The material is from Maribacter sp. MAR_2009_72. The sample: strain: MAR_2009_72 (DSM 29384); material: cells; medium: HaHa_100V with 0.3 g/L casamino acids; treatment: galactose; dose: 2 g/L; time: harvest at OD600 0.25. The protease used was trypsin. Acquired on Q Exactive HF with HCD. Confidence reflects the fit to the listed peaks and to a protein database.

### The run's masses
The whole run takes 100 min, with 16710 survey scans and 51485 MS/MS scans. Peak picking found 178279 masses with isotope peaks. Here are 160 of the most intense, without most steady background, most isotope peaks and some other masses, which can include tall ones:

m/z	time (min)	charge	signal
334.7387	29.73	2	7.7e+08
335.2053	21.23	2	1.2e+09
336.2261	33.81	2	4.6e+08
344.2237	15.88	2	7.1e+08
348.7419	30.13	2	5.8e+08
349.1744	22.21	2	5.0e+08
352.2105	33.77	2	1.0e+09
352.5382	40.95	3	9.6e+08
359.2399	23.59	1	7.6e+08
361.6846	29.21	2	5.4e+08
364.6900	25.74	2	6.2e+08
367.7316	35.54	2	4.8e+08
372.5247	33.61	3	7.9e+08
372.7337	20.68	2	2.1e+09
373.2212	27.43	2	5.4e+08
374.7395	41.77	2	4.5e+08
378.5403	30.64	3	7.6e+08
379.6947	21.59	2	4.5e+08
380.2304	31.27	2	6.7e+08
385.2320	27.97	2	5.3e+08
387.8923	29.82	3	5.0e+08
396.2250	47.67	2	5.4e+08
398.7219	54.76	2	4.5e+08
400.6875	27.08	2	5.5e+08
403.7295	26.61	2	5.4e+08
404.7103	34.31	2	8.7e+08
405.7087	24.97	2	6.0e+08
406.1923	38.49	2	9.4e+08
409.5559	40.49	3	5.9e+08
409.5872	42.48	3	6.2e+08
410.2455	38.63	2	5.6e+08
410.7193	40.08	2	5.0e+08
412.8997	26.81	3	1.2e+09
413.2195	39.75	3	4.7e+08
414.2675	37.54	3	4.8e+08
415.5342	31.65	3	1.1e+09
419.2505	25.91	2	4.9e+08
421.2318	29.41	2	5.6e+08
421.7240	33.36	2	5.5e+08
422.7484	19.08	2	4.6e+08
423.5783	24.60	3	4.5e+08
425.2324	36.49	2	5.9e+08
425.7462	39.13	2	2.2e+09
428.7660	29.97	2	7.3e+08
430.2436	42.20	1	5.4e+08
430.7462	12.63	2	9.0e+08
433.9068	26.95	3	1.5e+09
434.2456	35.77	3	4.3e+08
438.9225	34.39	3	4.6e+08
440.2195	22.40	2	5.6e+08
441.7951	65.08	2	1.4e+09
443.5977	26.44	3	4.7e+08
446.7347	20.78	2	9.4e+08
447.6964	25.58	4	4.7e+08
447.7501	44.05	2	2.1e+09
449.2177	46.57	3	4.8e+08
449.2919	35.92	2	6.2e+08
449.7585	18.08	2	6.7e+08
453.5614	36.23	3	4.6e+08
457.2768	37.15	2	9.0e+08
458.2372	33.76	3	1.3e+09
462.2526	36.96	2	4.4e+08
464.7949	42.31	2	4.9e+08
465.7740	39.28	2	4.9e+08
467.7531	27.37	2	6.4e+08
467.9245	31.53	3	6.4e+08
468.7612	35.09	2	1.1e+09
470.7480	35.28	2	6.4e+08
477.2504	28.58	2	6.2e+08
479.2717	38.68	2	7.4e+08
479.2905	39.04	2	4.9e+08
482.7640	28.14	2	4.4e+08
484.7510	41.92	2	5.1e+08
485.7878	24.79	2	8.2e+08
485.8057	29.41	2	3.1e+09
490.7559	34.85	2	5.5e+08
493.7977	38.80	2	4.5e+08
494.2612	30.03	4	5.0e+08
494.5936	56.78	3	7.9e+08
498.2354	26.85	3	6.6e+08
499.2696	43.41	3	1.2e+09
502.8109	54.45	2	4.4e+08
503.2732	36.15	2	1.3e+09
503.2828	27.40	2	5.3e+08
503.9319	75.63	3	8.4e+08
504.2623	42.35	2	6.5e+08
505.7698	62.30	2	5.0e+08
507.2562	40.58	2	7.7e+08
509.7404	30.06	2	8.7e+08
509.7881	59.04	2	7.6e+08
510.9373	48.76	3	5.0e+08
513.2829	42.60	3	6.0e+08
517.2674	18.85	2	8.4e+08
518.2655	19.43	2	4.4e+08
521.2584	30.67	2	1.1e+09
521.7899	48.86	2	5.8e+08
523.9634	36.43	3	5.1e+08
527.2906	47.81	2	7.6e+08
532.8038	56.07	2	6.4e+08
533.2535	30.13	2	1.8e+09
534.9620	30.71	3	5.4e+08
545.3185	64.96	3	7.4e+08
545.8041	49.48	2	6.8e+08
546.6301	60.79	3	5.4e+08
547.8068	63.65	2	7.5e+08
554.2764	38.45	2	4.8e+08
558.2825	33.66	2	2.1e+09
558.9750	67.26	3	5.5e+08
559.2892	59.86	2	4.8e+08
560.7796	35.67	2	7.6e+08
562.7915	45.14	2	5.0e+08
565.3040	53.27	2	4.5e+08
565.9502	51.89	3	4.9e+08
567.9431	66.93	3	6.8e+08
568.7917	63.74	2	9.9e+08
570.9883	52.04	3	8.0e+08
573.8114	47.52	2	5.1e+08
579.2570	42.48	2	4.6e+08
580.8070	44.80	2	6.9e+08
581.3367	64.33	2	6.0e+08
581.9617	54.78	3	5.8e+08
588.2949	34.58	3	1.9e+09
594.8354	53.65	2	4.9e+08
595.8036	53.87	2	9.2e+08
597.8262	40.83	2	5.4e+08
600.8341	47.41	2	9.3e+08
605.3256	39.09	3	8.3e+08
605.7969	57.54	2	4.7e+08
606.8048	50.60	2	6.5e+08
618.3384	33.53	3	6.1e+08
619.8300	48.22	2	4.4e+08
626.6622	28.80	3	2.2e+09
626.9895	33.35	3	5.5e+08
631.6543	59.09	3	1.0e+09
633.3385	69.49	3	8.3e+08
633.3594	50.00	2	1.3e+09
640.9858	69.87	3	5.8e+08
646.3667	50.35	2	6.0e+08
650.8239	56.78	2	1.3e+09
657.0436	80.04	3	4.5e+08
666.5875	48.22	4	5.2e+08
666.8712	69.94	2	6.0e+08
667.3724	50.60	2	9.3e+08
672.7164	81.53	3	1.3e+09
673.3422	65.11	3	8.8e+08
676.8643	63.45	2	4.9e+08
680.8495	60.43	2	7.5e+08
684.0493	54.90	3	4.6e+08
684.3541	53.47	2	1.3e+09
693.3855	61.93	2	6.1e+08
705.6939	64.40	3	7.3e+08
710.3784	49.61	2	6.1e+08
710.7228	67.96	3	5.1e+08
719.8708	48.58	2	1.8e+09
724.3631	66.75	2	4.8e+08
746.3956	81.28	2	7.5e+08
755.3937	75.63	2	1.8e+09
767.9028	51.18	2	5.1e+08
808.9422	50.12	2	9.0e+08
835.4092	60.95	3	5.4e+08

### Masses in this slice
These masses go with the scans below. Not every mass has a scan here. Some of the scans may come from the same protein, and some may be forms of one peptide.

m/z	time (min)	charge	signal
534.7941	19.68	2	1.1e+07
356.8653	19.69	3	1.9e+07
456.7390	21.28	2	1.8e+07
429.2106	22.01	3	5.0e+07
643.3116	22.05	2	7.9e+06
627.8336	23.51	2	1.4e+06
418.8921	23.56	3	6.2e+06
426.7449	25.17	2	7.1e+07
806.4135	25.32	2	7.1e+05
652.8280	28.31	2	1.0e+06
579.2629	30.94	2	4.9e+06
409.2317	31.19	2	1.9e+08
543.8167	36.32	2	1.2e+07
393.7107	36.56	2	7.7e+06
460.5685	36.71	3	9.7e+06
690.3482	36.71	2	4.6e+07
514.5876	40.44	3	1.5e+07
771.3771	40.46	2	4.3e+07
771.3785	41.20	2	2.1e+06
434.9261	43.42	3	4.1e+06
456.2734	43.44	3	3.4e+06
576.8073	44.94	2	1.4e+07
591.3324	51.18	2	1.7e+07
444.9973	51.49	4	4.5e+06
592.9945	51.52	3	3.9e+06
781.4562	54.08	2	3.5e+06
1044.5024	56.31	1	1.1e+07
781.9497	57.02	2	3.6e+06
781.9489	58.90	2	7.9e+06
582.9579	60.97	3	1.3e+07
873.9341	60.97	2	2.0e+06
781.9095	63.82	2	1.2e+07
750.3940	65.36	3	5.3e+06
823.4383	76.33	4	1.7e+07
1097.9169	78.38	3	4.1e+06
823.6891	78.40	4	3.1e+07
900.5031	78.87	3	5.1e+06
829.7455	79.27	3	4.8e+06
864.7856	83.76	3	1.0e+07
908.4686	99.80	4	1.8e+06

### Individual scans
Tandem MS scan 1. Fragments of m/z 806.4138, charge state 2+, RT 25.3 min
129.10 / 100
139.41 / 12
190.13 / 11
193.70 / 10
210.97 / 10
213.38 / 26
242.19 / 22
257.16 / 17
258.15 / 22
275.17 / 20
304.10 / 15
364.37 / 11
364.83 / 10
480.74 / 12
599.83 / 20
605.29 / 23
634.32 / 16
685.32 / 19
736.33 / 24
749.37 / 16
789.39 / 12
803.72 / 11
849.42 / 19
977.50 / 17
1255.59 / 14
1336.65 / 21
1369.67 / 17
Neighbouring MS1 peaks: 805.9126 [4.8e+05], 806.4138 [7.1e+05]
Interpreted peaks:
129.10	y1-H2O
242.19	b2
257.16	y2-H2O
258.15	y2-NH3
275.17	y2
480.74	y8-NH3²⁺
605.29	y5
634.32	b5
685.32	y11²⁺
736.33	y6
749.37	y12²⁺
849.42	y7
977.50	y8
1255.59	y10
1336.65	b11
Best candidate: LKNYDKLMSQDQK with an M+1 precursor (near certain)
From: Energy-dependent translational throttle protein EttA (ettA, A0A1H4QLP4, Maribacter dokdonensis)

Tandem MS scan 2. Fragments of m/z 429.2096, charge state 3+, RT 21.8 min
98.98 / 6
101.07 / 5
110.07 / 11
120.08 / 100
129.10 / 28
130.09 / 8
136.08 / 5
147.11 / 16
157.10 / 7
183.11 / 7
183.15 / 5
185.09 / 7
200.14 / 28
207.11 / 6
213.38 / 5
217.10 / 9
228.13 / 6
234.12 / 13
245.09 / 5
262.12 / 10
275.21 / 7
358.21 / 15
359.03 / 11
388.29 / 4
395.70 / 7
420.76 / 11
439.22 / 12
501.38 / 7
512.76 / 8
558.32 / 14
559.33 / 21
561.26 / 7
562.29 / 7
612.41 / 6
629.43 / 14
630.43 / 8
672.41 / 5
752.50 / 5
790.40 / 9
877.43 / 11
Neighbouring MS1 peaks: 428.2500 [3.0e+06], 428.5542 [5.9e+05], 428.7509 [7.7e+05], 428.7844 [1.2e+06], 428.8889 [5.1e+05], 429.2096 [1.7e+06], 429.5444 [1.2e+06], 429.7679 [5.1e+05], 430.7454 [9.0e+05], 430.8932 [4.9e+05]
Interpreted peaks:
101.07	immonium Q
120.08	immonium F
129.10	y1-H2O
130.09	y1-NH3
147.11	y1
234.12	a2
245.09	b2-NH3
262.12	b2
275.21	y2
395.70	y7²⁺
439.22	y8²⁺
512.76	y9²⁺
790.40	y7
877.43	y8
Best candidate: FNFSGSEQNKK (near certain)
From: Energy-dependent translational throttle protein EttA (ettA, A0A1H4QLP4, Maribacter dokdonensis)

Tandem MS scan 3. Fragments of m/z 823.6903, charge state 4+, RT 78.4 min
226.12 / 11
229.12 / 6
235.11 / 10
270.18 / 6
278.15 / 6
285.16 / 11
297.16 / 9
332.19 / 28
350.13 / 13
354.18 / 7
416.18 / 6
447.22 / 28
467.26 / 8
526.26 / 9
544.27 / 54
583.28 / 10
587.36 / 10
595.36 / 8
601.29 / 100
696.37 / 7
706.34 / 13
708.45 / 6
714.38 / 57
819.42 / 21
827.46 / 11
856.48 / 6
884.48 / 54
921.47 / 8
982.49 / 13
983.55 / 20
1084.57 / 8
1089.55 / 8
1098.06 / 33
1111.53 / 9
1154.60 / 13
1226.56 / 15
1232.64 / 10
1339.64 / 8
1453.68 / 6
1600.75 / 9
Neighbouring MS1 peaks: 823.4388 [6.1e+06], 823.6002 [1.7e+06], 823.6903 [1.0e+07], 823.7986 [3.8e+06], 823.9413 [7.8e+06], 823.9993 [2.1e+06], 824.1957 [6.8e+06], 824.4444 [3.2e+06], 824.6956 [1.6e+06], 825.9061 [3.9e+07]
Interpreted peaks:
226.12	PQ internal
229.12	DL internal
235.11	b2
270.18	GIV internal
297.16	PQA internal
332.19	y4
350.13	b3
354.18	PQAG internal
447.22	y5
467.26	PQAGI internal
544.27	y6
601.29	y7
706.34	b6
714.38	y8
819.42	b7
827.46	y9
884.48	y10
921.47	b15²⁺
982.49	b8
983.55	y11
1089.55	b19-NH3²⁺
1098.06	b19²⁺
1111.53	b9
1154.60	b20²⁺
1226.56	b10
1232.64	b22²⁺
1339.64	b11
1453.68	b12
1600.75	b13
Best candidate: AYDDKLLYEDLNFKLPQAGIVGIIGPN[Deamidated]GAGK with an M+1 precursor (very likely)
From: Energy-dependent translational throttle protein EttA (ettA, A0A1H4QLP4, Maribacter dokdonensis)

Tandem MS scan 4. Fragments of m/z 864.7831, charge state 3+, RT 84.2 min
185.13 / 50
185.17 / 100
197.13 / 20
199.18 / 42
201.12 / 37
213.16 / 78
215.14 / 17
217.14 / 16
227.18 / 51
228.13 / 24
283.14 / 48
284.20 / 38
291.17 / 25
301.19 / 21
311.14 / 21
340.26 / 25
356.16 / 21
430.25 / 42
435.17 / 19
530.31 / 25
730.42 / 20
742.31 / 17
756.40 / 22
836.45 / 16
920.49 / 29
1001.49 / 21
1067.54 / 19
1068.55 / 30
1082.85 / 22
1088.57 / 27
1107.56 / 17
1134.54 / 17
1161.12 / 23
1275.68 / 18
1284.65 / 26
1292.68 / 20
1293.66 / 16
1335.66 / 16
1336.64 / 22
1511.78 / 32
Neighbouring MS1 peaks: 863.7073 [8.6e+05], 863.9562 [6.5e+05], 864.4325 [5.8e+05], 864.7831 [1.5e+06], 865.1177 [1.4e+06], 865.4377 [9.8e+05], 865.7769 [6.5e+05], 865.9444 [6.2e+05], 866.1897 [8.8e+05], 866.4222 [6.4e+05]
Interpreted peaks:
283.14	a2
311.14	b2
430.25	y3
920.49	y16²⁺
1292.68	b11
Best candidate: YFLDNVAGWILELDRGEGIPWK with an M+1 precursor (toss-up)
From: Energy-dependent translational throttle protein EttA (ettA, A0A1H4QLP4, Maribacter dokdonensis), if the peptide is right

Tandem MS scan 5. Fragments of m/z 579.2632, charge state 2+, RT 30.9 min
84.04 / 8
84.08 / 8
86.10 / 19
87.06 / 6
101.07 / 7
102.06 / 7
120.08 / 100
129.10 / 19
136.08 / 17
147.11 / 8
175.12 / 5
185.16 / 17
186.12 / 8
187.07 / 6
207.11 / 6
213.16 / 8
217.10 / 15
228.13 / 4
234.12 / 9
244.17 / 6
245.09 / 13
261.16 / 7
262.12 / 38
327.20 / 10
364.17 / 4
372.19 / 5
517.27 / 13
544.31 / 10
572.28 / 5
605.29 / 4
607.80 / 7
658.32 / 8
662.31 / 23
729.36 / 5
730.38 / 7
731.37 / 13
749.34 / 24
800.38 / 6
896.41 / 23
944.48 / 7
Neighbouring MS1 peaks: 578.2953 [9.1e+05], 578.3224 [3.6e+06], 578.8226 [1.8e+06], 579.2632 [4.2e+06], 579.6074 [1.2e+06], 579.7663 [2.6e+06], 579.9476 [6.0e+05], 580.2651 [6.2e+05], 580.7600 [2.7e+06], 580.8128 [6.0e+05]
Compared with scan 2, this peptide measures about 128.10 Da lighter. The peaks in common include scan 2's b2 and y1. Shifted by that mass: scan 2's y7 to 662.31 (y6 here), y8 to 749.34 (y7 here).
Interpreted peaks:
84.04	immonium E-H2O
84.08	immonium K-NH3
87.06	immonium N
101.07	immonium Q
102.06	immonium E
120.08	immonium F
129.10	y1-H2O
147.11	y1
234.12	a2
245.09	b2-NH3
261.16	y2
262.12	b2
372.19	y3-NH3
605.29	y5
662.31	y6
749.34	y7
896.41	y8
Best candidate: FNFSGSEQNK (near certain)
From: Energy-dependent translational throttle protein EttA (ettA, A0A1H4QLP4, Maribacter dokdonensis)

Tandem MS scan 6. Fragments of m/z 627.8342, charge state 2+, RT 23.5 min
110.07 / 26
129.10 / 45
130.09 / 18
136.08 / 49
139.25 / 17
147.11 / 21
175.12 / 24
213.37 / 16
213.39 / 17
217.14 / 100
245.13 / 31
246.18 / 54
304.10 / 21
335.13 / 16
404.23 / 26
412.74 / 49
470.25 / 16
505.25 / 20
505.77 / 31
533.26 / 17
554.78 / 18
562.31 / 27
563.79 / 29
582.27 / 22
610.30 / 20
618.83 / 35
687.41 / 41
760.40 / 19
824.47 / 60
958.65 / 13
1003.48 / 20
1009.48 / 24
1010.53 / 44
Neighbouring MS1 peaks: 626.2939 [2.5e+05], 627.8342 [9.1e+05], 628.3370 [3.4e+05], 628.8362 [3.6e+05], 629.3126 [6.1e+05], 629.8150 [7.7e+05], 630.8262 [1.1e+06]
Interpreted peaks:
110.07	immonium H
129.10	y1-H2O
130.09	y1-NH3
147.11	y1
217.14	a2
245.13	b2
246.18	y2
404.23	y7-NH3²⁺
412.74	y7²⁺
470.25	y8²⁺
505.25	b9²⁺
505.77	y9²⁺
554.78	b10²⁺
562.31	y10²⁺
618.83	prec-H2O²⁺
687.41	y6
824.47	y7
1009.48	b9
1010.53	y9
Best candidate: MLADHGIRDVK (near certain)
From: Zinc metallopeptidase (SAMN05192540_0794, A0A1H4K945, Maribacter dokdonensis)

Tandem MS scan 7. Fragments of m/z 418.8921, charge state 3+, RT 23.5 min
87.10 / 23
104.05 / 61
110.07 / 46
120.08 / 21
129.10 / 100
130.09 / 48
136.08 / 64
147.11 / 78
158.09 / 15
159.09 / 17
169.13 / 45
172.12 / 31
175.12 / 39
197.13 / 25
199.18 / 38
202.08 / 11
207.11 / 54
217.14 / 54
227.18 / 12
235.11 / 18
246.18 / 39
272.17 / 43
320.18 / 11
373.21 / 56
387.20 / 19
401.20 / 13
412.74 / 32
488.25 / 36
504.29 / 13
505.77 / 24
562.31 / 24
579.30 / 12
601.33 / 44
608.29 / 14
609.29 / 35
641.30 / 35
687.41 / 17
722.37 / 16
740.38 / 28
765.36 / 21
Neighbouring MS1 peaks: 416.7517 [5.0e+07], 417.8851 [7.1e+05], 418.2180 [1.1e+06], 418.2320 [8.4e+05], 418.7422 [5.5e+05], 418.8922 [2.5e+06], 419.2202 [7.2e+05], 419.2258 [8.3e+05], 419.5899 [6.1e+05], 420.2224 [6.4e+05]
The same neutral mass as scan 6, at another charge and at about the same time. The peaks in common include that scan's y1, y2, y6, y7²⁺, y9²⁺ and y10²⁺.
Interpreted peaks:
104.05	immonium M
110.07	immonium H
129.10	y1-H2O
130.09	y1-NH3
147.11	y1
217.14	a2
246.18	y2
412.74	y7²⁺
505.77	y9²⁺
562.31	y10²⁺
687.41	y6
Best candidate: MLADHGIRDVK (near certain)
From: Zinc metallopeptidase (SAMN05192540_0794, A0A1H4K945, Maribacter dokdonensis)

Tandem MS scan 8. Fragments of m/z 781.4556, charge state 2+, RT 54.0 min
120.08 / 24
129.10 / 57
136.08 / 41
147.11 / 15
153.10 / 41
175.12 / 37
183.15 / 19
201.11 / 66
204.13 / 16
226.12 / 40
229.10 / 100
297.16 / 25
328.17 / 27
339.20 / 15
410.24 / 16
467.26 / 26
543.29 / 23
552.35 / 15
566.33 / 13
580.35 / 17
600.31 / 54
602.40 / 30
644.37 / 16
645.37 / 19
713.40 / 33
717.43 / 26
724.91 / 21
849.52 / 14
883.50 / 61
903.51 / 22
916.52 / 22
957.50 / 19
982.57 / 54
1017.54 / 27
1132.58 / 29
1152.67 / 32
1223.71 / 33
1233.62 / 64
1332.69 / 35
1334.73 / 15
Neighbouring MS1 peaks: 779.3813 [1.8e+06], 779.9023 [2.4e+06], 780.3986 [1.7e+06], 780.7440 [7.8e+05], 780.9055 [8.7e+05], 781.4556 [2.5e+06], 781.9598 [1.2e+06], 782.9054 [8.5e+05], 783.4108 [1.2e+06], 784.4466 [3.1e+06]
Interpreted peaks:
129.10	y1-H2O
147.11	y1
183.15	a2
204.13	y2
297.16	PQA internal
339.20	b3
410.24	b4
467.26	b5
543.29	y6
552.35	a6
566.33	PQAGIV internal
580.35	b6
600.31	y7
713.40	y8
724.91	y16²⁺
849.52	b9
883.50	y10
982.57	y11
1152.67	y13
1223.71	y14
1334.73	y15-NH3
Best candidate: LPQAGIVGIIGPNGAGK (near certain)
From: Energy-dependent translational throttle protein EttA (ettA, A0A1H4QLP4, Maribacter dokdonensis)

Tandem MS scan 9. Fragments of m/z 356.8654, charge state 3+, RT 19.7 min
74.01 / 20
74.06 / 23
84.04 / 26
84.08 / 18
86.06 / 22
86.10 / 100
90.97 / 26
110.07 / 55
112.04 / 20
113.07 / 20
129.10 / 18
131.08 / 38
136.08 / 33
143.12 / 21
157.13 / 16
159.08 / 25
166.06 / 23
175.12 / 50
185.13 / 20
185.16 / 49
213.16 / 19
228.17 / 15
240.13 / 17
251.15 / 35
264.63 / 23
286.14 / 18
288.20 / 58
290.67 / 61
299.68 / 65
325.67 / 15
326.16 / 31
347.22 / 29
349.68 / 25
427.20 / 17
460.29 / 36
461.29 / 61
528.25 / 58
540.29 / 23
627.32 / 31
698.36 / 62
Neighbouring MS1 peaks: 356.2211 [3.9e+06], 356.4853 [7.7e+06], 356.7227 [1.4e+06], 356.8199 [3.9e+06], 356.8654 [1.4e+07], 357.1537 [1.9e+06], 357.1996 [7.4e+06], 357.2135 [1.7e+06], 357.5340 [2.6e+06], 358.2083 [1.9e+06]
Interpreted peaks:
74.06	immonium T
86.10	immonium L/I
110.07	immonium H
131.08	a2
159.08	b2
175.12	y1
240.13	b3-H2O
264.63	y4²⁺
349.68	y6²⁺
427.20	y3
528.25	y4
627.32	y5
698.36	y6
Best candidate: GTVIAVTHDR (near certain)
From: Energy-dependent translational throttle protein EttA (ettA, A0A1H4QLP4, Maribacter dokdonensis)

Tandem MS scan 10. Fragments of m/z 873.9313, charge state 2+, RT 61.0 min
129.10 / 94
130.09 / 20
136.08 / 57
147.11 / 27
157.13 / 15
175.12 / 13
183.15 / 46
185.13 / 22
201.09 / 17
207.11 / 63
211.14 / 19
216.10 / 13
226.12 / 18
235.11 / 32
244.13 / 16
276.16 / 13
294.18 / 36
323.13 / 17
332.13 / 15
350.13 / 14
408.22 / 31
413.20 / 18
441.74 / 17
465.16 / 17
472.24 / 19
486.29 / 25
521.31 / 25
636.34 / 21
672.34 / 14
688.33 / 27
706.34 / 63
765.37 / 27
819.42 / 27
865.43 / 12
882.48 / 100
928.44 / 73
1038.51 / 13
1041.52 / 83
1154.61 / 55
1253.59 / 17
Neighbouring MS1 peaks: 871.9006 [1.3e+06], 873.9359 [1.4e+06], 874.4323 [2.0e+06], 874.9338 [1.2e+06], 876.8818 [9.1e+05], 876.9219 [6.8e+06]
Interpreted peaks:
129.10	y1-H2O
130.09	y1-NH3
136.08	immonium Y
147.11	y1
207.11	a2
235.11	b2
244.13	DK internal
294.18	y2
332.13	b3-H2O
350.13	b3
408.22	y3
465.16	b4
472.24	DDKL internal
521.31	y4
636.34	y5
688.33	b6-H2O
706.34	b6
765.37	y6
819.42	b7
865.43	prec-NH3²⁺
928.44	y7
1041.52	y8
1154.61	y9
Best candidate: AYDDKLLYEDLNFK (near certain)
From: Energy-dependent translational throttle protein EttA (ettA, A0A1H4QLP4, Maribacter dokdonensis)

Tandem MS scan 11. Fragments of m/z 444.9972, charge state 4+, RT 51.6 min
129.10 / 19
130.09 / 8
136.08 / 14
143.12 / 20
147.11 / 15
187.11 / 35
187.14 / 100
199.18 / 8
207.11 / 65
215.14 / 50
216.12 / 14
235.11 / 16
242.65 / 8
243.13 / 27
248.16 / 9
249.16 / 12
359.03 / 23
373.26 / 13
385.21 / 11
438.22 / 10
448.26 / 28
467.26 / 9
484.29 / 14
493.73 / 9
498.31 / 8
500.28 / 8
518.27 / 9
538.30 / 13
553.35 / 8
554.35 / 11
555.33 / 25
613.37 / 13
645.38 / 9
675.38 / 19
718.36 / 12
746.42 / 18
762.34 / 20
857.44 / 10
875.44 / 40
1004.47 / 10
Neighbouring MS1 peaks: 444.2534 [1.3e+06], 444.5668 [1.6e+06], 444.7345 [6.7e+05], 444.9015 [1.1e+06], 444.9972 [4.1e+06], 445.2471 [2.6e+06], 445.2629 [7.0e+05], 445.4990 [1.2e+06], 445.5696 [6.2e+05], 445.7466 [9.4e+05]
Interpreted peaks:
129.10	y1-H2O
130.09	y1-NH3
147.11	y1
242.65	b4²⁺
248.16	y2
385.21	y3
467.26	b4-NH3
484.29	b4
498.31	y4
538.30	b5-NH3
555.33	b5
645.38	y5
746.42	y6
857.44	y7-H2O
Best candidate: KLNQAISFETFLHTK (near certain)

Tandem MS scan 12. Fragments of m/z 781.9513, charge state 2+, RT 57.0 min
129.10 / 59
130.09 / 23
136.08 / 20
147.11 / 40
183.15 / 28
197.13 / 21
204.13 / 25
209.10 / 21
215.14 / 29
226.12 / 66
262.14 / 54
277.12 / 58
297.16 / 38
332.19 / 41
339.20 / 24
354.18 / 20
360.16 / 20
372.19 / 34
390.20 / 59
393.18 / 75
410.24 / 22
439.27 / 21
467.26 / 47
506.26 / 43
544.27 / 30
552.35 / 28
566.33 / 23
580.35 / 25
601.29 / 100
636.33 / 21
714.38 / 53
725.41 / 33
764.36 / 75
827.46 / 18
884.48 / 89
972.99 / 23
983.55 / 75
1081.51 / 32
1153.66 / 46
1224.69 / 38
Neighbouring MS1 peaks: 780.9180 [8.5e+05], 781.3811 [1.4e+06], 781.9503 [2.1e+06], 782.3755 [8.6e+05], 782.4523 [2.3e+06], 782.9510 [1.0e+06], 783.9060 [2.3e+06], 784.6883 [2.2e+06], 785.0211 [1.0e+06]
Compared with scan 8, the neutral mass is about 0.99 Da heavier. Recurring here: scan 8's b3, b4, b5, b6, y1 and y2. Shifted by that mass: scan 8's y6 to 544.27, y7 to 601.29, y8 to 714.38, y10 to 884.48, y11 to 983.55.
Interpreted peaks:
129.10	y1-H2O
130.09	y1-NH3
147.11	y1
183.15	a2
204.13	y2
226.12	PQ internal
297.16	PQA internal
332.19	y4
339.20	b3
354.18	PQAG internal
410.24	b4
439.27	a5
467.26	b5
544.27	y6
552.35	a6
566.33	PQAGIV internal
580.35	b6
601.29	y7
714.38	y8
725.41	y16²⁺
827.46	y9
884.48	y10
983.55	y11
1153.66	y13
1224.69	y14
Best candidate: LPQAGIVGIIGPN[Deamidated]GAGK (near certain)
From: Energy-dependent translational throttle protein EttA (ettA, A0A1H4QLP4, Maribacter dokdonensis)

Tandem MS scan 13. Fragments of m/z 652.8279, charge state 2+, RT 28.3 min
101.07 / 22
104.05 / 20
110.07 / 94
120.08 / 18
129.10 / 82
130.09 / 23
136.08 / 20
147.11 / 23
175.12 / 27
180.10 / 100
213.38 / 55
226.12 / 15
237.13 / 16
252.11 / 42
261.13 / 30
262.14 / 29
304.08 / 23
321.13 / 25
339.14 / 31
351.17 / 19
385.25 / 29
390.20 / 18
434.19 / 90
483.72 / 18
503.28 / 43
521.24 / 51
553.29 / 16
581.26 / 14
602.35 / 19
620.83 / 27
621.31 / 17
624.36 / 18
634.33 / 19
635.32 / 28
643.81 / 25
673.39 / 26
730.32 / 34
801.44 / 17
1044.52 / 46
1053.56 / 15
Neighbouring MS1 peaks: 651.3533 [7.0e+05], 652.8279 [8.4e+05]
Interpreted peaks:
101.07	immonium Q
104.05	immonium M
129.10	y1-H2O
130.09	y1-NH3
147.11	y1
261.13	b2
262.14	y2
390.20	y3
503.28	y4
602.35	y5
673.39	y6
801.44	y7
1044.52	y9
Best candidate: LM[Oxidation]DQQAVLQDK (near certain)
From: Energy-dependent translational throttle protein EttA (ettA, A0A1H4QLP4, Maribacter dokdonensis)

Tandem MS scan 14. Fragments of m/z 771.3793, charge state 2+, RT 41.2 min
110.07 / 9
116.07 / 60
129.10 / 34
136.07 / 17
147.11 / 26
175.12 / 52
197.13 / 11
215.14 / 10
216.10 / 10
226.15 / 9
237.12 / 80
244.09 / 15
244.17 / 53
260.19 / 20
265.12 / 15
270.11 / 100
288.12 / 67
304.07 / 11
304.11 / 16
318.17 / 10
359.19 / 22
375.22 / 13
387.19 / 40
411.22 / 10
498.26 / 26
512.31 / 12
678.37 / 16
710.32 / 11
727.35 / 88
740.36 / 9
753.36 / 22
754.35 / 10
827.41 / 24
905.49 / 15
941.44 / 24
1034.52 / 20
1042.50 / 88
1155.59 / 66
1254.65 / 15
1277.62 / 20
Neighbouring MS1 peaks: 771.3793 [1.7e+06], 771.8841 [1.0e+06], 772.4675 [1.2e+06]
Interpreted peaks:
129.10	y1-H2O
136.07	immonium Y
147.11	y1
226.15	y2-H2O
237.12	a2
244.17	y2
265.12	b2
678.37	y6
905.49	y9
1034.52	y10
1277.62	y12
Best candidate: TYDQEGAVYTAVPK (very likely)

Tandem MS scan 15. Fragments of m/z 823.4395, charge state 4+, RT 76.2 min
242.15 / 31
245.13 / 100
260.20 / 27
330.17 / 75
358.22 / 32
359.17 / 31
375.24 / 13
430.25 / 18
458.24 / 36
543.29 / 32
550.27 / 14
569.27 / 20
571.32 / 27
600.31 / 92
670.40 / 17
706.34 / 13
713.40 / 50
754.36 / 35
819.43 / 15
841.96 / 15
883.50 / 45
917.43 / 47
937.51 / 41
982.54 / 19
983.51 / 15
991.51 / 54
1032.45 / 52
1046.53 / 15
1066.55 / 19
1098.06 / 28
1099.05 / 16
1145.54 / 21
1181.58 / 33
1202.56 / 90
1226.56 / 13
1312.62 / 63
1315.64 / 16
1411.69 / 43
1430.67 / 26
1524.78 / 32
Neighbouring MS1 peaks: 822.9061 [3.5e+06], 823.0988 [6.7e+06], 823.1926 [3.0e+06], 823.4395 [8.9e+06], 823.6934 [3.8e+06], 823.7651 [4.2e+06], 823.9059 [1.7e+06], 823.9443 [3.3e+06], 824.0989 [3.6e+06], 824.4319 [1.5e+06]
Interpreted peaks:
242.15	AGI internal
543.29	y6
600.31	y7
706.34	b6
713.40	y8
819.43	b7
883.50	y10
1098.06	b19²⁺
1226.56	b10
Best candidate: AYDDKLLYEDLNFKLPQAGIVGIIGPNGAGK with an M+1 precursor (likely); else AYDDKLLYEDLN[Deamidated]FKLPQAGIVGIIGPNGAGK (long shot)
From: Energy-dependent translational throttle protein EttA (ettA, A0A1H4QLP4, Maribacter dokdonensis)

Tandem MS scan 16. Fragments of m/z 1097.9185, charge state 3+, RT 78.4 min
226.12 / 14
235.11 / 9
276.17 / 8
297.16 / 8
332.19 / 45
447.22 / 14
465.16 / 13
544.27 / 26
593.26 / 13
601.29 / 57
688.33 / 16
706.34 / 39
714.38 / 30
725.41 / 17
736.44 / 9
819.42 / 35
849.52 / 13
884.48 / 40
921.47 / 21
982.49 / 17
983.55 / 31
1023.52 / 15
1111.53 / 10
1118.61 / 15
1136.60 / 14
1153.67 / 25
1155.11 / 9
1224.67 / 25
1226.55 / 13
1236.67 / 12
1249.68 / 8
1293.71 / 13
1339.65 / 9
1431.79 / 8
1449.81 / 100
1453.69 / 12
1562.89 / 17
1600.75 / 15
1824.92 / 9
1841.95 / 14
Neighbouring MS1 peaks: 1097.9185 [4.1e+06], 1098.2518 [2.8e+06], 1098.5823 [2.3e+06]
Interpreted peaks:
226.12	PQ internal
235.11	b2
276.17	FK internal
297.16	PQA internal
332.19	y4
447.22	y5
465.16	b4
544.27	y6
593.26	b5
601.29	y7
688.33	b6-H2O
706.34	b6
714.38	y8
725.41	y16²⁺
819.42	b7
884.48	y10
921.47	b15²⁺
982.49	b8
983.55	y11
1111.53	b9
1153.67	y13
1226.55	b10
1236.67	y24²⁺
1339.65	b11
1449.81	y16
1453.69	b12
1562.89	y17
1600.75	b13
1824.92	b15-NH3
Best candidate: AYDDKLLYEDLNFKLPQAGIVGIIGPN[Deamidated]GAGK with an M+1 precursor (very likely)
From: Energy-dependent translational throttle protein EttA (ettA, A0A1H4QLP4, Maribacter dokdonensis)

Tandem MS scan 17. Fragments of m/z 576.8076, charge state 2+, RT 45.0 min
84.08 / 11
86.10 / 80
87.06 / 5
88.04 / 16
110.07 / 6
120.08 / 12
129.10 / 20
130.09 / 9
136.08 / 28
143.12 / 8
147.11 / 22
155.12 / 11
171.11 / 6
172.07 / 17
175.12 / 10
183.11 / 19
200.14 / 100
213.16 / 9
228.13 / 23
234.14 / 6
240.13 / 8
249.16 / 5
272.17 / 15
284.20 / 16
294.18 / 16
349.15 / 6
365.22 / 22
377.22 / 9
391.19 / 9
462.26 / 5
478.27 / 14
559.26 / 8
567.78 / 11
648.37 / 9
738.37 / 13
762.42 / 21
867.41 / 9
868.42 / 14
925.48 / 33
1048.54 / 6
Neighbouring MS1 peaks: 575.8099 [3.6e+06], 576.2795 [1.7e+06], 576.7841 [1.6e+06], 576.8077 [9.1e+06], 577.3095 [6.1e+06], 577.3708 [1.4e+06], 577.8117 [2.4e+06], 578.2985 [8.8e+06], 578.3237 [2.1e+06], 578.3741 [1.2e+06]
Interpreted peaks:
84.08	immonium K-NH3
86.10	immonium L/I
87.06	a1
129.10	y1-H2O
130.09	y1-NH3
136.08	immonium Y
143.12	AV-CO internal
147.11	y1
171.11	AV internal
200.14	a2
228.13	b2
349.15	YNA internal
377.22	y3
391.19	b3
478.27	y4
648.37	y6
762.42	y7
925.48	y8
Best candidate: NLYNAVTMVK (near certain)
From: D-3-phosphoglycerate dehydrogenase (SAMN05192545_3092, A0ABY0UVA6, Maribacter dokdonensis)

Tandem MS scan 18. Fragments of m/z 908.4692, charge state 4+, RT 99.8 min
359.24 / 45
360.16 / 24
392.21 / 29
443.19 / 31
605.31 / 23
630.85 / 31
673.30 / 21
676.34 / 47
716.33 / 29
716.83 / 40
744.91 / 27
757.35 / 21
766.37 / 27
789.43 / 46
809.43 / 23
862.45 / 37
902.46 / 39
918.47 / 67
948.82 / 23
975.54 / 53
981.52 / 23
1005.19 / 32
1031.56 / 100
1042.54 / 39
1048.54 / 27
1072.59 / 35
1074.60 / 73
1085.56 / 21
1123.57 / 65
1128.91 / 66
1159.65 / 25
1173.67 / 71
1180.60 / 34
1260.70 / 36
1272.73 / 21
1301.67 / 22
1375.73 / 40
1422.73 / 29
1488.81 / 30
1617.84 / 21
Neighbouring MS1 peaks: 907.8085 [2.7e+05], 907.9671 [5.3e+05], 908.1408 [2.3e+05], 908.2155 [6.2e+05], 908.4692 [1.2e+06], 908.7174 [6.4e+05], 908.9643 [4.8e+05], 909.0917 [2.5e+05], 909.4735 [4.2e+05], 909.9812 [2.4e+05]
Interpreted peaks:
359.24	y3
360.16	b3
443.19	DQQA internal
605.31	y5
630.85	y11²⁺
676.34	y6
744.91	y13²⁺
789.43	y7
809.43	y14²⁺
902.46	y15²⁺
918.47	y8
981.52	y26³⁺
1005.19	y27³⁺
1031.56	y9
1123.57	y20²⁺
1128.91	y30³⁺
1159.65	y10
1260.70	y11
1301.67	y23²⁺
1375.73	y12
1488.81	y13
1617.84	y14
Best candidate: LMDQQAVLQDKIDAANAWELDTKLEIAMDALR with an M+2 precursor (very likely)
From: Energy-dependent translational throttle protein EttA (ettA, A0A1H4QLP4, Maribacter dokdonensis)

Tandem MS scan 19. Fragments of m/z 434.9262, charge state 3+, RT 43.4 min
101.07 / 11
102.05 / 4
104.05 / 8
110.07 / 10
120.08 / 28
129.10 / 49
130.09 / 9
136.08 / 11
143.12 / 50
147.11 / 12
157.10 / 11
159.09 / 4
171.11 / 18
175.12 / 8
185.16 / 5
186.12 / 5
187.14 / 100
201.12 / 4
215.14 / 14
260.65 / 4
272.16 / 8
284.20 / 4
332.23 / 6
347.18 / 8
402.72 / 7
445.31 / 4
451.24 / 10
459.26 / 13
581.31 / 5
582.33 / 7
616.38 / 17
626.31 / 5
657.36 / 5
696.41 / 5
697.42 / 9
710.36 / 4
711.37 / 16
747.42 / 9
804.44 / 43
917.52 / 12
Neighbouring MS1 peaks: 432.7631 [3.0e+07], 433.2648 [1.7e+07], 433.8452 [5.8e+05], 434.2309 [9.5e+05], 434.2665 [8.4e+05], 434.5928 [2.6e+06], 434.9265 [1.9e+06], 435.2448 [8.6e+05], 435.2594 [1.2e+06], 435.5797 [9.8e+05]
Interpreted peaks:
104.05	immonium M
129.10	y1-H2O
130.09	y1-NH3
143.12	LG-CO internal
147.11	y1
171.11	LG internal
186.12	GK internal
187.14	a2
215.14	b2
272.16	b3
284.20	LGI internal
332.23	y3
402.72	y8²⁺
445.31	y4
459.26	y9²⁺
616.38	y6
747.42	y7
804.44	y8
917.52	y9
Best candidate: TLGIIGMGNIGKK with an M+1 precursor (near certain)
From: D-3-phosphoglycerate dehydrogenase (SAMN05192545_3092, A0ABY0UVA6, Maribacter dokdonensis)

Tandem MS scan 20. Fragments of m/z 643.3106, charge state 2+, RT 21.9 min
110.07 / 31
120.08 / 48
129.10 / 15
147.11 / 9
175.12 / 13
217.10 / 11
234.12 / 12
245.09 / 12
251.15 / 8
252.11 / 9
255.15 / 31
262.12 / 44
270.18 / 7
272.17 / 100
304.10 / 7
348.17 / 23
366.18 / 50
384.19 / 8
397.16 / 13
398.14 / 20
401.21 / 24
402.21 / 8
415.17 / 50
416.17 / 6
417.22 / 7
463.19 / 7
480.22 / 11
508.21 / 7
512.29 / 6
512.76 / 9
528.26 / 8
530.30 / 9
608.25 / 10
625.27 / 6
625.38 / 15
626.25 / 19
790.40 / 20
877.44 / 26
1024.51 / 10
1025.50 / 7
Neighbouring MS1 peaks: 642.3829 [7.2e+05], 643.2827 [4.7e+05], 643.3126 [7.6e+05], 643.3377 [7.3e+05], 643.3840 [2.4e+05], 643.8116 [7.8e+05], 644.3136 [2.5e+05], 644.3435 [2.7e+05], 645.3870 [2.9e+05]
The same neutral mass as scan 2, in a different charge state and at about the same time. The peaks in common include scan 2's b2, y1, y7, y8 and y9²⁺.
Interpreted peaks:
120.08	immonium F
129.10	y1-H2O
147.11	y1
234.12	a2
245.09	b2-NH3
262.12	b2
512.76	y9²⁺
790.40	y7
877.44	y8
1024.51	y9
Best candidate: FNFSGSEQNKK (very likely)
From: Energy-dependent translational throttle protein EttA (ettA, A0A1H4QLP4, Maribacter dokdonensis)

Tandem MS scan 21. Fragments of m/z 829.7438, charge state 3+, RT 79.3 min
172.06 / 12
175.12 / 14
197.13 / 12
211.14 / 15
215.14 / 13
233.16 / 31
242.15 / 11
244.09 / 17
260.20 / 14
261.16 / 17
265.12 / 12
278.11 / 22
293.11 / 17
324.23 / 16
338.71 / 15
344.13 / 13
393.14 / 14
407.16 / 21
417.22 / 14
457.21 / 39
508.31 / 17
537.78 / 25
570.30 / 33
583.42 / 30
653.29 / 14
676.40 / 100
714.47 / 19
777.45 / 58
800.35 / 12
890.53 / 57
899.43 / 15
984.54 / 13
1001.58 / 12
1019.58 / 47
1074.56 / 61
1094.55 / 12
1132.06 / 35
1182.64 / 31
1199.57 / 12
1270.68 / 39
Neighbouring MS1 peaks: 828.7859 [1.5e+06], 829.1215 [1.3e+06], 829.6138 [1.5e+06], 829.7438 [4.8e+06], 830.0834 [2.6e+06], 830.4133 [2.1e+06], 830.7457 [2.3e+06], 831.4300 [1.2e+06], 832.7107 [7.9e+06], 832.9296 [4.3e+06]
Interpreted peaks:
197.13	IT-H2O internal
215.14	IT internal
233.16	a2
244.09	NE internal
260.20	y2
261.16	b2
265.12	EY-CO internal
278.11	YN internal
293.11	EY internal
338.71	y6²⁺
393.14	NDY internal
407.16	YNE internal
417.22	PATF internal
508.31	y4
653.29	b5
676.40	y6
777.45	y7
800.35	b6
890.53	y8
899.43	b7
1001.58	y9-H2O
1019.58	y9
1182.64	y10
Best candidate: IFNDYFVYNEYEITPATFIK (near certain)

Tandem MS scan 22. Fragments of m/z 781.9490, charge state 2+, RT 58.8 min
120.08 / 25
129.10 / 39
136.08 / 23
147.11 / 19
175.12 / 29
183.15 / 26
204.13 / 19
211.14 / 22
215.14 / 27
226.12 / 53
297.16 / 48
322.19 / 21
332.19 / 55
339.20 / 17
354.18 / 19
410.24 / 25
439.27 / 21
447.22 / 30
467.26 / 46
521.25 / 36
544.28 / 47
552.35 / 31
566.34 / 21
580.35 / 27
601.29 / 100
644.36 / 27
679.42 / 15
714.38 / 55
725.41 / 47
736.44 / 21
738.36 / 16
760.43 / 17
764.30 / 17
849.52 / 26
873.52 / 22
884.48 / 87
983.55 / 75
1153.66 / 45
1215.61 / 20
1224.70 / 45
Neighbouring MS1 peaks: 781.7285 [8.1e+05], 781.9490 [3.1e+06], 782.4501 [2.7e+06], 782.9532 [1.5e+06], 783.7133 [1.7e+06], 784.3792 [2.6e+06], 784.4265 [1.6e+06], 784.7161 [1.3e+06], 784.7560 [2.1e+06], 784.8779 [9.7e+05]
Same precursor as scan 12, but 2 min later. Shared peaks include scan 12's y6, y7, y8, y10, y11, y13, y14 and y16²⁺.
Interpreted peaks:
129.10	y1-H2O
147.11	y1
183.15	a2
204.13	y2
211.14	b2
226.12	PQ internal
297.16	PQA internal
332.19	y4
339.20	b3
354.18	PQAG internal
410.24	b4
439.27	a5
447.22	y5
467.26	b5
544.28	y6
552.35	a6
580.35	b6
601.29	y7
679.42	b7
714.38	y8
725.41	y16²⁺
736.44	b8
849.52	b9
884.48	y10
983.55	y11
1153.66	y13
1224.70	y14
Best candidate: LPQAGIVGIIGPN[Deamidated]GAGK (near certain)
From: Energy-dependent translational throttle protein EttA (ettA, A0A1H4QLP4, Maribacter dokdonensis)

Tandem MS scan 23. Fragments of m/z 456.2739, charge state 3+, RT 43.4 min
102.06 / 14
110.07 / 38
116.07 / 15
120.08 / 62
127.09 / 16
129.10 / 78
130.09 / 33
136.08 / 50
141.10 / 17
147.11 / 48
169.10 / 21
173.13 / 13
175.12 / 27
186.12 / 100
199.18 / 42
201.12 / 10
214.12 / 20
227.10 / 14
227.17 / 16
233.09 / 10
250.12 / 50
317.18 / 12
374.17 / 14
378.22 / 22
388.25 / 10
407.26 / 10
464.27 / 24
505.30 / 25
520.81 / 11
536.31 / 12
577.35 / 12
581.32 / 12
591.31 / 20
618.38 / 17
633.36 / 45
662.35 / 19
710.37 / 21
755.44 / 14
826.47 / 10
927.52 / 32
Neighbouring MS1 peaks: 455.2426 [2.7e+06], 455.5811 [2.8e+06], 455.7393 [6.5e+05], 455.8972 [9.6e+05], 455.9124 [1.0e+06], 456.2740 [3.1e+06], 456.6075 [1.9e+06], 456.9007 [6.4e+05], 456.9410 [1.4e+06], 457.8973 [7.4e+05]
Interpreted peaks:
110.07	immonium H
116.07	y2-NH3²⁺
129.10	y1-H2O
130.09	y1-NH3
147.11	y1
173.13	SL-CO internal
186.12	a2
199.18	LI-CO internal
201.12	SL internal
214.12	b2
227.17	LI internal
378.22	y7²⁺
464.27	y9²⁺
505.30	y5
520.81	y10²⁺
577.35	y11²⁺
618.38	y6
755.44	y7
826.47	y8
927.52	y9
Best candidate: NVLITAHLGSLTK (near certain)
From: D-3-phosphoglycerate dehydrogenase (SAMN05192545_3092, A0ABY0UVA6, Maribacter dokdonensis)

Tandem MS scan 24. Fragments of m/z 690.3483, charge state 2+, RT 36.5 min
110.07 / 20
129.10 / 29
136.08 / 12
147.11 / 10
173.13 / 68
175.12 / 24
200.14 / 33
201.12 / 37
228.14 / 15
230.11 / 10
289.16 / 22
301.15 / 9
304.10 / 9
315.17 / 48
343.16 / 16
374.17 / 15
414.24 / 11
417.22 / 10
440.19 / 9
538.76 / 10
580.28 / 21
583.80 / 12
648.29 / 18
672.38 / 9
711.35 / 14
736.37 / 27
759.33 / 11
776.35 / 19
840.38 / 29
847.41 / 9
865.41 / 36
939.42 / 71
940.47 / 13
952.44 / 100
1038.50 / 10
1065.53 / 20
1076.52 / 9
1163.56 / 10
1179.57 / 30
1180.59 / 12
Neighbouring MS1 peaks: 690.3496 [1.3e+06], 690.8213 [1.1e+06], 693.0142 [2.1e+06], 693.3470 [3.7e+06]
Interpreted peaks:
136.08	immonium Y
173.13	a2
175.12	y1
200.14	NL-CO internal
201.12	b2
228.14	NL internal
315.17	b3
414.24	VNLS internal
417.22	y3
580.28	y4
736.37	y6
847.41	y7-H2O
865.41	y7
952.44	y8
1065.53	y9
1179.57	y10
Best candidate: TVNLSEGVYNQR (near certain)
From: Zinc metallopeptidase (SAMN05192540_0794, A0A1H4K945, Maribacter dokdonensis)

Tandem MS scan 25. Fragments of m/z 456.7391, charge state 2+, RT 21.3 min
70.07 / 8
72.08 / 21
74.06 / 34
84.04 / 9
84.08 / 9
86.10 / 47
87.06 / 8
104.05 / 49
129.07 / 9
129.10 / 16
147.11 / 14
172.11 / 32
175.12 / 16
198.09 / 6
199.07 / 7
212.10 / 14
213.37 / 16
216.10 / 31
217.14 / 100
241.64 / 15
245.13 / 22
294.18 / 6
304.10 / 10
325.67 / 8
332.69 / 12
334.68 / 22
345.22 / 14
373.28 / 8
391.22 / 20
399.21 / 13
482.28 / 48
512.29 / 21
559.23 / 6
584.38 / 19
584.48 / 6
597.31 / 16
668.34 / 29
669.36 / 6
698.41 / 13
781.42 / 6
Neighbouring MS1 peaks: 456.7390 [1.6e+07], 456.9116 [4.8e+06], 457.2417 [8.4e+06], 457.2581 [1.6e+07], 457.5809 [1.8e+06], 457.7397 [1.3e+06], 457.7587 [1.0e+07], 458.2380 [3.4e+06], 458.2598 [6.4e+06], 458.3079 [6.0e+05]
Against scan 6, the neutral mass is about 342.19 Da lighter. Recurring here: scan 6's b2. Shifted by that mass, divided by the ion's charge: scan 6's y6 to 345.22 (y3 here), y7 to 482.28 (y4 here), y7²⁺ to 241.64 (y4²⁺ here), y9 to 668.34 (y6 here), y9²⁺ to 334.68 (y6²⁺ here).
Interpreted peaks:
86.10	immonium L/I
104.05	immonium M
175.12	y1
217.14	a2
241.64	y4²⁺
245.13	b2
325.67	y6-H2O²⁺
334.68	y6²⁺
345.22	y3
391.22	y7²⁺
482.28	y4
597.31	y5
668.34	y6
Best candidate: MLADHGIR (near certain)
From: Zinc metallopeptidase (SAMN05192540_0794, A0A1H4K945, Maribacter dokdonensis)

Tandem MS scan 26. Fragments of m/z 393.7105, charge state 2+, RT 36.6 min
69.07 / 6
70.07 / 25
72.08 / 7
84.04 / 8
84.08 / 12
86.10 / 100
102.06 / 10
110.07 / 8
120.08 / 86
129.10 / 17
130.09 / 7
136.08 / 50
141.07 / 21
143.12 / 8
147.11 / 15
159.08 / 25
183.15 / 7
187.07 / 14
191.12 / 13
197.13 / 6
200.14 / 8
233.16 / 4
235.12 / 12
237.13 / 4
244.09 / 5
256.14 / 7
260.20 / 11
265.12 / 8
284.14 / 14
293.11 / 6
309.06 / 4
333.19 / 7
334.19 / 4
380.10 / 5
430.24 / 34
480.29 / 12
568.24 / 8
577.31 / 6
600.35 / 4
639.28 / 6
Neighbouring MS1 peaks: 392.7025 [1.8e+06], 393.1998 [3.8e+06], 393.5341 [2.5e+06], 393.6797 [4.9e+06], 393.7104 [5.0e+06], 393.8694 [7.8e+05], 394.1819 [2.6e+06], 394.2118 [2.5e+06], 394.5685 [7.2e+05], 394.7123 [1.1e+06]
Interpreted peaks:
70.07	immonium P
84.04	immonium E-H2O
84.08	immonium K-NH3
86.10	immonium L/I
102.06	immonium E
129.10	y1-H2O
130.09	y1-NH3
147.11	y1
159.08	a2
187.07	b2
244.09	b3
333.19	y2
430.24	y3
600.35	y5
Best candidate: GEGIPWK (very likely)
From: Energy-dependent translational throttle protein EttA (ettA, A0A1H4QLP4, Maribacter dokdonensis)

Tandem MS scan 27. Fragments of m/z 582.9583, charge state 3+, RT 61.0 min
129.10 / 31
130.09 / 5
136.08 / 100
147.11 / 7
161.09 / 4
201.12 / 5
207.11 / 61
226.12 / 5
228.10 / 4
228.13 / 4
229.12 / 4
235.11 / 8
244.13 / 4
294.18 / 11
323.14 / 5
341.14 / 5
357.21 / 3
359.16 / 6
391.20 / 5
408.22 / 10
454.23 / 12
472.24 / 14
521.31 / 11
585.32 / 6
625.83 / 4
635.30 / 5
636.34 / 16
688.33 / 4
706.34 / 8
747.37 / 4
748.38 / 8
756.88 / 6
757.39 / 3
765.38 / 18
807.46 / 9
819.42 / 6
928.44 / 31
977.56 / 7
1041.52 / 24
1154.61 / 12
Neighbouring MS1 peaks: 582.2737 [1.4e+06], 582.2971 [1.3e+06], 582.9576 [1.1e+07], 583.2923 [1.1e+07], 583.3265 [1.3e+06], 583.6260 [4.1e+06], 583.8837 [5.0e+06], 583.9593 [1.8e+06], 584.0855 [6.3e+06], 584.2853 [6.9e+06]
The same neutral mass as scan 10, in a different charge state and at about the same time. Shared peaks include that scan's y2, y3, y4, y5, y6, y7, y8 and y9.
Interpreted peaks:
129.10	y1-H2O
130.09	y1-NH3
136.08	immonium Y
147.11	y1
201.12	DL-CO internal
207.11	a2
228.13	LN internal
229.12	DL internal
235.11	b2
244.13	DK internal
294.18	y2
357.21	DKL internal
359.16	DDK internal
391.20	y3-NH3
408.22	y3
472.24	DDKL internal
521.31	y4
636.34	y5
688.33	b6-H2O
706.34	b6
747.37	y6-H2O
748.38	y12-NH3²⁺
756.88	y12²⁺
765.38	y6
819.42	b7
928.44	y7
1041.52	y8
1154.61	y9
Best candidate: AYDDKLLYEDLNFK (near certain)
From: Energy-dependent translational throttle protein EttA (ettA, A0A1H4QLP4, Maribacter dokdonensis)

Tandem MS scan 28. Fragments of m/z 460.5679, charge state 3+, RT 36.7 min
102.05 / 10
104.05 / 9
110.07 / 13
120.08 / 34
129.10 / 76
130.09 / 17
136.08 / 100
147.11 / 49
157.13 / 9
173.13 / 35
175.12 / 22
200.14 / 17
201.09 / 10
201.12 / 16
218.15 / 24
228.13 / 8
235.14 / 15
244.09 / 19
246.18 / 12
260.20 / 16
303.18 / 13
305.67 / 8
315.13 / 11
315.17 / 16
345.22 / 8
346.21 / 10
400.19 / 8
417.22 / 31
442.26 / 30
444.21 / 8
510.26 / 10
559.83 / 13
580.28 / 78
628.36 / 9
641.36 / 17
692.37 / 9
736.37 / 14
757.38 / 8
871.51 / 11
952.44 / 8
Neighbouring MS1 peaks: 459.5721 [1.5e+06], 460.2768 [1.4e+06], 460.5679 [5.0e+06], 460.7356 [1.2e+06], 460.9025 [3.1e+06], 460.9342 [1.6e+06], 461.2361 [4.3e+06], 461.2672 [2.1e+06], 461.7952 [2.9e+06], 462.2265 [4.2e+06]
The same neutral mass as scan 24, at another charge and at about the same time. Shared peaks include scan 24's b2, b3, y1, y3, y4, y6 and y8.
Interpreted peaks:
102.05	immonium E
136.08	immonium Y
173.13	a2
175.12	y1
200.14	NL-CO internal
201.12	b2
228.13	NL internal
303.18	y2
315.17	b3
400.19	y3-NH3
417.22	y3
444.21	NLSE internal
580.28	y4
736.37	y6
952.44	y8
Best candidate: TVNLSEGVYNQR (near certain)
From: Zinc metallopeptidase (SAMN05192540_0794, A0A1H4K945, Maribacter dokdonensis)

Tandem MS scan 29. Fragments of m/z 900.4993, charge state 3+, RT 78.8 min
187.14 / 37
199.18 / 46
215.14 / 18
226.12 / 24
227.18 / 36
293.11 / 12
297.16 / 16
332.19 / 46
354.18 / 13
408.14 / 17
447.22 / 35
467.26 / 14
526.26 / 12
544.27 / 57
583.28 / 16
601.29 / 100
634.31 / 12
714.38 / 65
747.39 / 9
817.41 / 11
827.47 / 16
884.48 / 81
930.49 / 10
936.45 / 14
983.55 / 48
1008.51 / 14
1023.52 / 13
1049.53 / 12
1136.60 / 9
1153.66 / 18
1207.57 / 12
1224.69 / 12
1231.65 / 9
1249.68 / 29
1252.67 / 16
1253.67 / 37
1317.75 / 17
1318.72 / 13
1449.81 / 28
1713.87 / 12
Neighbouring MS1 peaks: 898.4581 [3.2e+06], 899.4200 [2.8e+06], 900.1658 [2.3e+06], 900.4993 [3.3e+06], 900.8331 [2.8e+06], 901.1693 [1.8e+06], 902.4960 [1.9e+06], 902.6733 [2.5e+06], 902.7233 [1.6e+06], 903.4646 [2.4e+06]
Interpreted peaks:
199.18	a2
226.12	PQ internal
227.18	b2
293.11	YE internal
297.16	PQA internal
332.19	y4
354.18	PQAG internal
408.14	YED internal
447.22	y5
467.26	PQAGI internal
544.27	y6
601.29	y7
634.31	b5
714.38	y8
747.39	b6
827.47	y9
884.48	y10
983.55	y11
1008.51	b8
1136.60	b9
1153.66	y13
1224.69	y14
1249.68	b10
1449.81	y16
Best candidate: LLYEDLNFKLPQAGIVGIIGPN[Deamidated]GAGK with an M+1 precursor (very likely)
From: Energy-dependent translational throttle protein EttA (ettA, A0A1H4QLP4, Maribacter dokdonensis)

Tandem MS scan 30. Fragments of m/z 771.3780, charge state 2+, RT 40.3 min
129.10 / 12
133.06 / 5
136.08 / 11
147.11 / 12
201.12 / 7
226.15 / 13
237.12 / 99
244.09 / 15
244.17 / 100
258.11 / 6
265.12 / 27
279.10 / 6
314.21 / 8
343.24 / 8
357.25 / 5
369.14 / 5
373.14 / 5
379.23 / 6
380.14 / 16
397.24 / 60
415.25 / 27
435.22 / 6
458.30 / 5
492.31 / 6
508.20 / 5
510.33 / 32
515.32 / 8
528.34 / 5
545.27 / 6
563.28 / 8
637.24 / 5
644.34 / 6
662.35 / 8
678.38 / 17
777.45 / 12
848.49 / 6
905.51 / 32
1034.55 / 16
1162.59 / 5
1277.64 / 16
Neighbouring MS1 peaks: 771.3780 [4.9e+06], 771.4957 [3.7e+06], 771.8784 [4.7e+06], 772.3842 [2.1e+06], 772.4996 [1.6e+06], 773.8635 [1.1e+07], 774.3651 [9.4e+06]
Same precursor as scan 14. Shared peaks include scan 14's b2, y1, y2, y6, y9, y10 and y12.
Interpreted peaks:
129.10	y1-H2O
136.08	immonium Y
147.11	y1
226.15	y2-H2O
237.12	a2
244.09	DQ internal
244.17	y2
258.11	QE internal
265.12	b2
279.10	YD internal
343.24	y3
373.14	DQE internal
380.14	b3
397.24	y4-NH3
435.22	AVYT internal
508.20	b4
515.32	y5
637.24	b5
678.38	y6
777.45	y7
848.49	y8
905.51	y9
1034.55	y10
1162.59	y11
1277.64	y12
Best candidate: TYDQEGAVYTAVPK (near certain)

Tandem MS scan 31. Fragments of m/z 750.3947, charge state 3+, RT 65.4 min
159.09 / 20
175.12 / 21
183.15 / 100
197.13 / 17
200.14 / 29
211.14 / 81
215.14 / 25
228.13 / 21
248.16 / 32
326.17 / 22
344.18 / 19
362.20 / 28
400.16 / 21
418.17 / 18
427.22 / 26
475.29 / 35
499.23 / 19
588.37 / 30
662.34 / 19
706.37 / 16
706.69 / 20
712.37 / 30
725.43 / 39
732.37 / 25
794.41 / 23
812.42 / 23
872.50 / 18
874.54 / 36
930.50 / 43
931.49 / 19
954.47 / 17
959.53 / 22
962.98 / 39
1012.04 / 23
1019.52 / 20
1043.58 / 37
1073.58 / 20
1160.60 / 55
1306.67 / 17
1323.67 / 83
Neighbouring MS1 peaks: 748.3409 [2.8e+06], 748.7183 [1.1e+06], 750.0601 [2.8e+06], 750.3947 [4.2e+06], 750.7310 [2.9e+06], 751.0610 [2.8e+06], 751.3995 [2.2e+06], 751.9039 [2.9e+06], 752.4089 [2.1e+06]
Interpreted peaks:
183.15	a2
197.13	LT-H2O internal
200.14	LN-CO internal
211.14	b2
215.14	LT internal
228.13	LN internal
248.16	y2
362.20	y3
427.22	PLTD internal
475.29	y4
588.37	y5
662.34	y11²⁺
712.37	y19³⁺
725.43	y6
794.41	b8-H2O
812.42	b8
872.50	y7
959.53	y8
962.98	y17²⁺
1019.52	y18²⁺
1073.58	y9
1160.60	y10
1323.67	y11
Best candidate: IPLTDANSIYSNSFHLLNTK with an M+1 precursor (near certain)

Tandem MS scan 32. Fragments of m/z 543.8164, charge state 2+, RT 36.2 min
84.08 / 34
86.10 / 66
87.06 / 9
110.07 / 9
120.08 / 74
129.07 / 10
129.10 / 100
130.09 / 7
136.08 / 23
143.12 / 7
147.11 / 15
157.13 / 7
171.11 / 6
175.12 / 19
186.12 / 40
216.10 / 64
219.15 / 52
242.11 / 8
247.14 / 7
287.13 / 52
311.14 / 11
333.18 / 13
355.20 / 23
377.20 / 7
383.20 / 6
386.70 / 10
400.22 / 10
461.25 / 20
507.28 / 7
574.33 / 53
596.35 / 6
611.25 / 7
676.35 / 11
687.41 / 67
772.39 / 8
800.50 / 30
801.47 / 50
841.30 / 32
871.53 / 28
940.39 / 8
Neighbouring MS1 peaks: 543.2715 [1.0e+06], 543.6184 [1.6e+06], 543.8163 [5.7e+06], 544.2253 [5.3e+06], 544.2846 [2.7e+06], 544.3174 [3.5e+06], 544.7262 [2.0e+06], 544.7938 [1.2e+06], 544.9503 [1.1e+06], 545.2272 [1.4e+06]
Interpreted peaks:
86.10	immonium L/I
87.06	immonium N
175.12	y1
216.10	b2
287.13	b3
383.20	b4-NH3
400.22	b4
461.25	y4
574.33	y5
687.41	y6
800.50	y7
871.53	y8
Best candidate: TNALLINTAR (near certain)
From: D-3-phosphoglycerate dehydrogenase (SAMN05192545_3092, A0ABY0UVA6, Maribacter dokdonensis)

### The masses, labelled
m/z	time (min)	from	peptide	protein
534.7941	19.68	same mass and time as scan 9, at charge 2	GTVIAVTHDR	ettA
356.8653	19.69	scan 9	GTVIAVTHDR	ettA
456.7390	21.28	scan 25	MLADHGIR	Zinc metallopeptidase (A0A1H4K945)
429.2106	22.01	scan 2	FNFSGSEQNKK	ettA
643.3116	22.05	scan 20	FNFSGSEQNKK	ettA
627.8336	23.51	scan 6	MLADHGIRDVK	Zinc metallopeptidase (A0A1H4K945)
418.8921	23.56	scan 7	MLADHGIRDVK	Zinc metallopeptidase (A0A1H4K945)
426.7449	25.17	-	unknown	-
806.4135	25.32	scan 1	LKNYDKLMSQDQK with an M+1 precursor	ettA
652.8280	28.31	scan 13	LM[Oxidation]DQQAVLQDK	ettA
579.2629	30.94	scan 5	FNFSGSEQNK	ettA
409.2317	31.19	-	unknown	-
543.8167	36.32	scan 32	TNALLINTAR	D-3-phosphoglycerate dehydrogenase (A0ABY0UVA6)
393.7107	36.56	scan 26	GEGIPWK	ettA
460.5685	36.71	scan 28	TVNLSEGVYNQR	Zinc metallopeptidase (A0A1H4K945)
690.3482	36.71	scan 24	TVNLSEGVYNQR	Zinc metallopeptidase (A0A1H4K945)
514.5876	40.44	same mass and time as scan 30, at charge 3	TYDQEGAVYTAVPK	-
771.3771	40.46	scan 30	TYDQEGAVYTAVPK	-
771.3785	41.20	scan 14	TYDQEGAVYTAVPK	-
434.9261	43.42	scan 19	TLGIIGMGNIGKK with an M+1 precursor	D-3-phosphoglycerate dehydrogenase (A0ABY0UVA6)
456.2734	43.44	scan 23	NVLITAHLGSLTK	D-3-phosphoglycerate dehydrogenase (A0ABY0UVA6)
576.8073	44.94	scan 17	NLYNAVTMVK	D-3-phosphoglycerate dehydrogenase (A0ABY0UVA6)
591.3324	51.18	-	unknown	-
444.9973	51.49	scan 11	KLNQAISFETFLHTK	-
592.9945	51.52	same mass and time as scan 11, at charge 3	KLNQAISFETFLHTK	-
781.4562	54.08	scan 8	LPQAGIVGIIGPNGAGK	ettA
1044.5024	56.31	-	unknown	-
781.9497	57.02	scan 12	LPQAGIVGIIGPN[Deamidated]GAGK	ettA
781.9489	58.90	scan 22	LPQAGIVGIIGPN[Deamidated]GAGK	ettA
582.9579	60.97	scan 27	AYDDKLLYEDLNFK	ettA
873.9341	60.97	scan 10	AYDDKLLYEDLNFK	ettA
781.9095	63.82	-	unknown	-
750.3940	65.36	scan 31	IPLTDANSIYSNSFHLLNTK with an M+1 precursor	-
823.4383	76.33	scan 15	AYDDKLLYEDLNFKLPQAGIVGIIGPNGAGK with an M+1 precursor (uncertain)	ettA
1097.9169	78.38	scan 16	AYDDKLLYEDLNFKLPQAGIVGIIGPN[Deamidated]GAGK with an M+1 precursor	ettA
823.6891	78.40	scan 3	AYDDKLLYEDLNFKLPQAGIVGIIGPN[Deamidated]GAGK with an M+1 precursor	ettA
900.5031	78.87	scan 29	LLYEDLNFKLPQAGIVGIIGPN[Deamidated]GAGK with an M+1 precursor	ettA
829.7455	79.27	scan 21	IFNDYFVYNEYEITPATFIK	-
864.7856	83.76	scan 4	YFLDNVAGWILELDRGEGIPWK with an M+1 precursor (uncertain)	ettA, if the peptide is right
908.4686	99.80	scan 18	LMDQQAVLQDKIDAANAWELDTKLEIAMDALR with an M+2 precursor	ettA

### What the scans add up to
- Scans 1, 2, 3, 5, 8, 9, 10, 12, 13, 15, 16, 18, 20, 22, 26, 27 and 29: 11 peptides of Energy-dependent translational throttle protein EttA (ettA, A0A1H4QLP4, Maribacter dokdonensis). These scans cover residues 130-161, 219-228, 244-250, 300-312, 341-371 and 440-450 of its 563 residues. Scan 4 may belong here too.
- Scans 6, 7, 24, 25 and 28: 3 peptides of Zinc metallopeptidase (SAMN05192540_0794, A0A1H4K945, Maribacter dokdonensis). These scans cover residues 47-57 and 75-86 of its 231 residues.
- Scans 17, 19, 23 and 32: 4 peptides of D-3-phosphoglycerate dehydrogenase (SAMN05192545_3092, A0ABY0UVA6, Maribacter dokdonensis). These scans cover residues 118-127, 146-158, 221-230 and 272-284 of its 321 residues.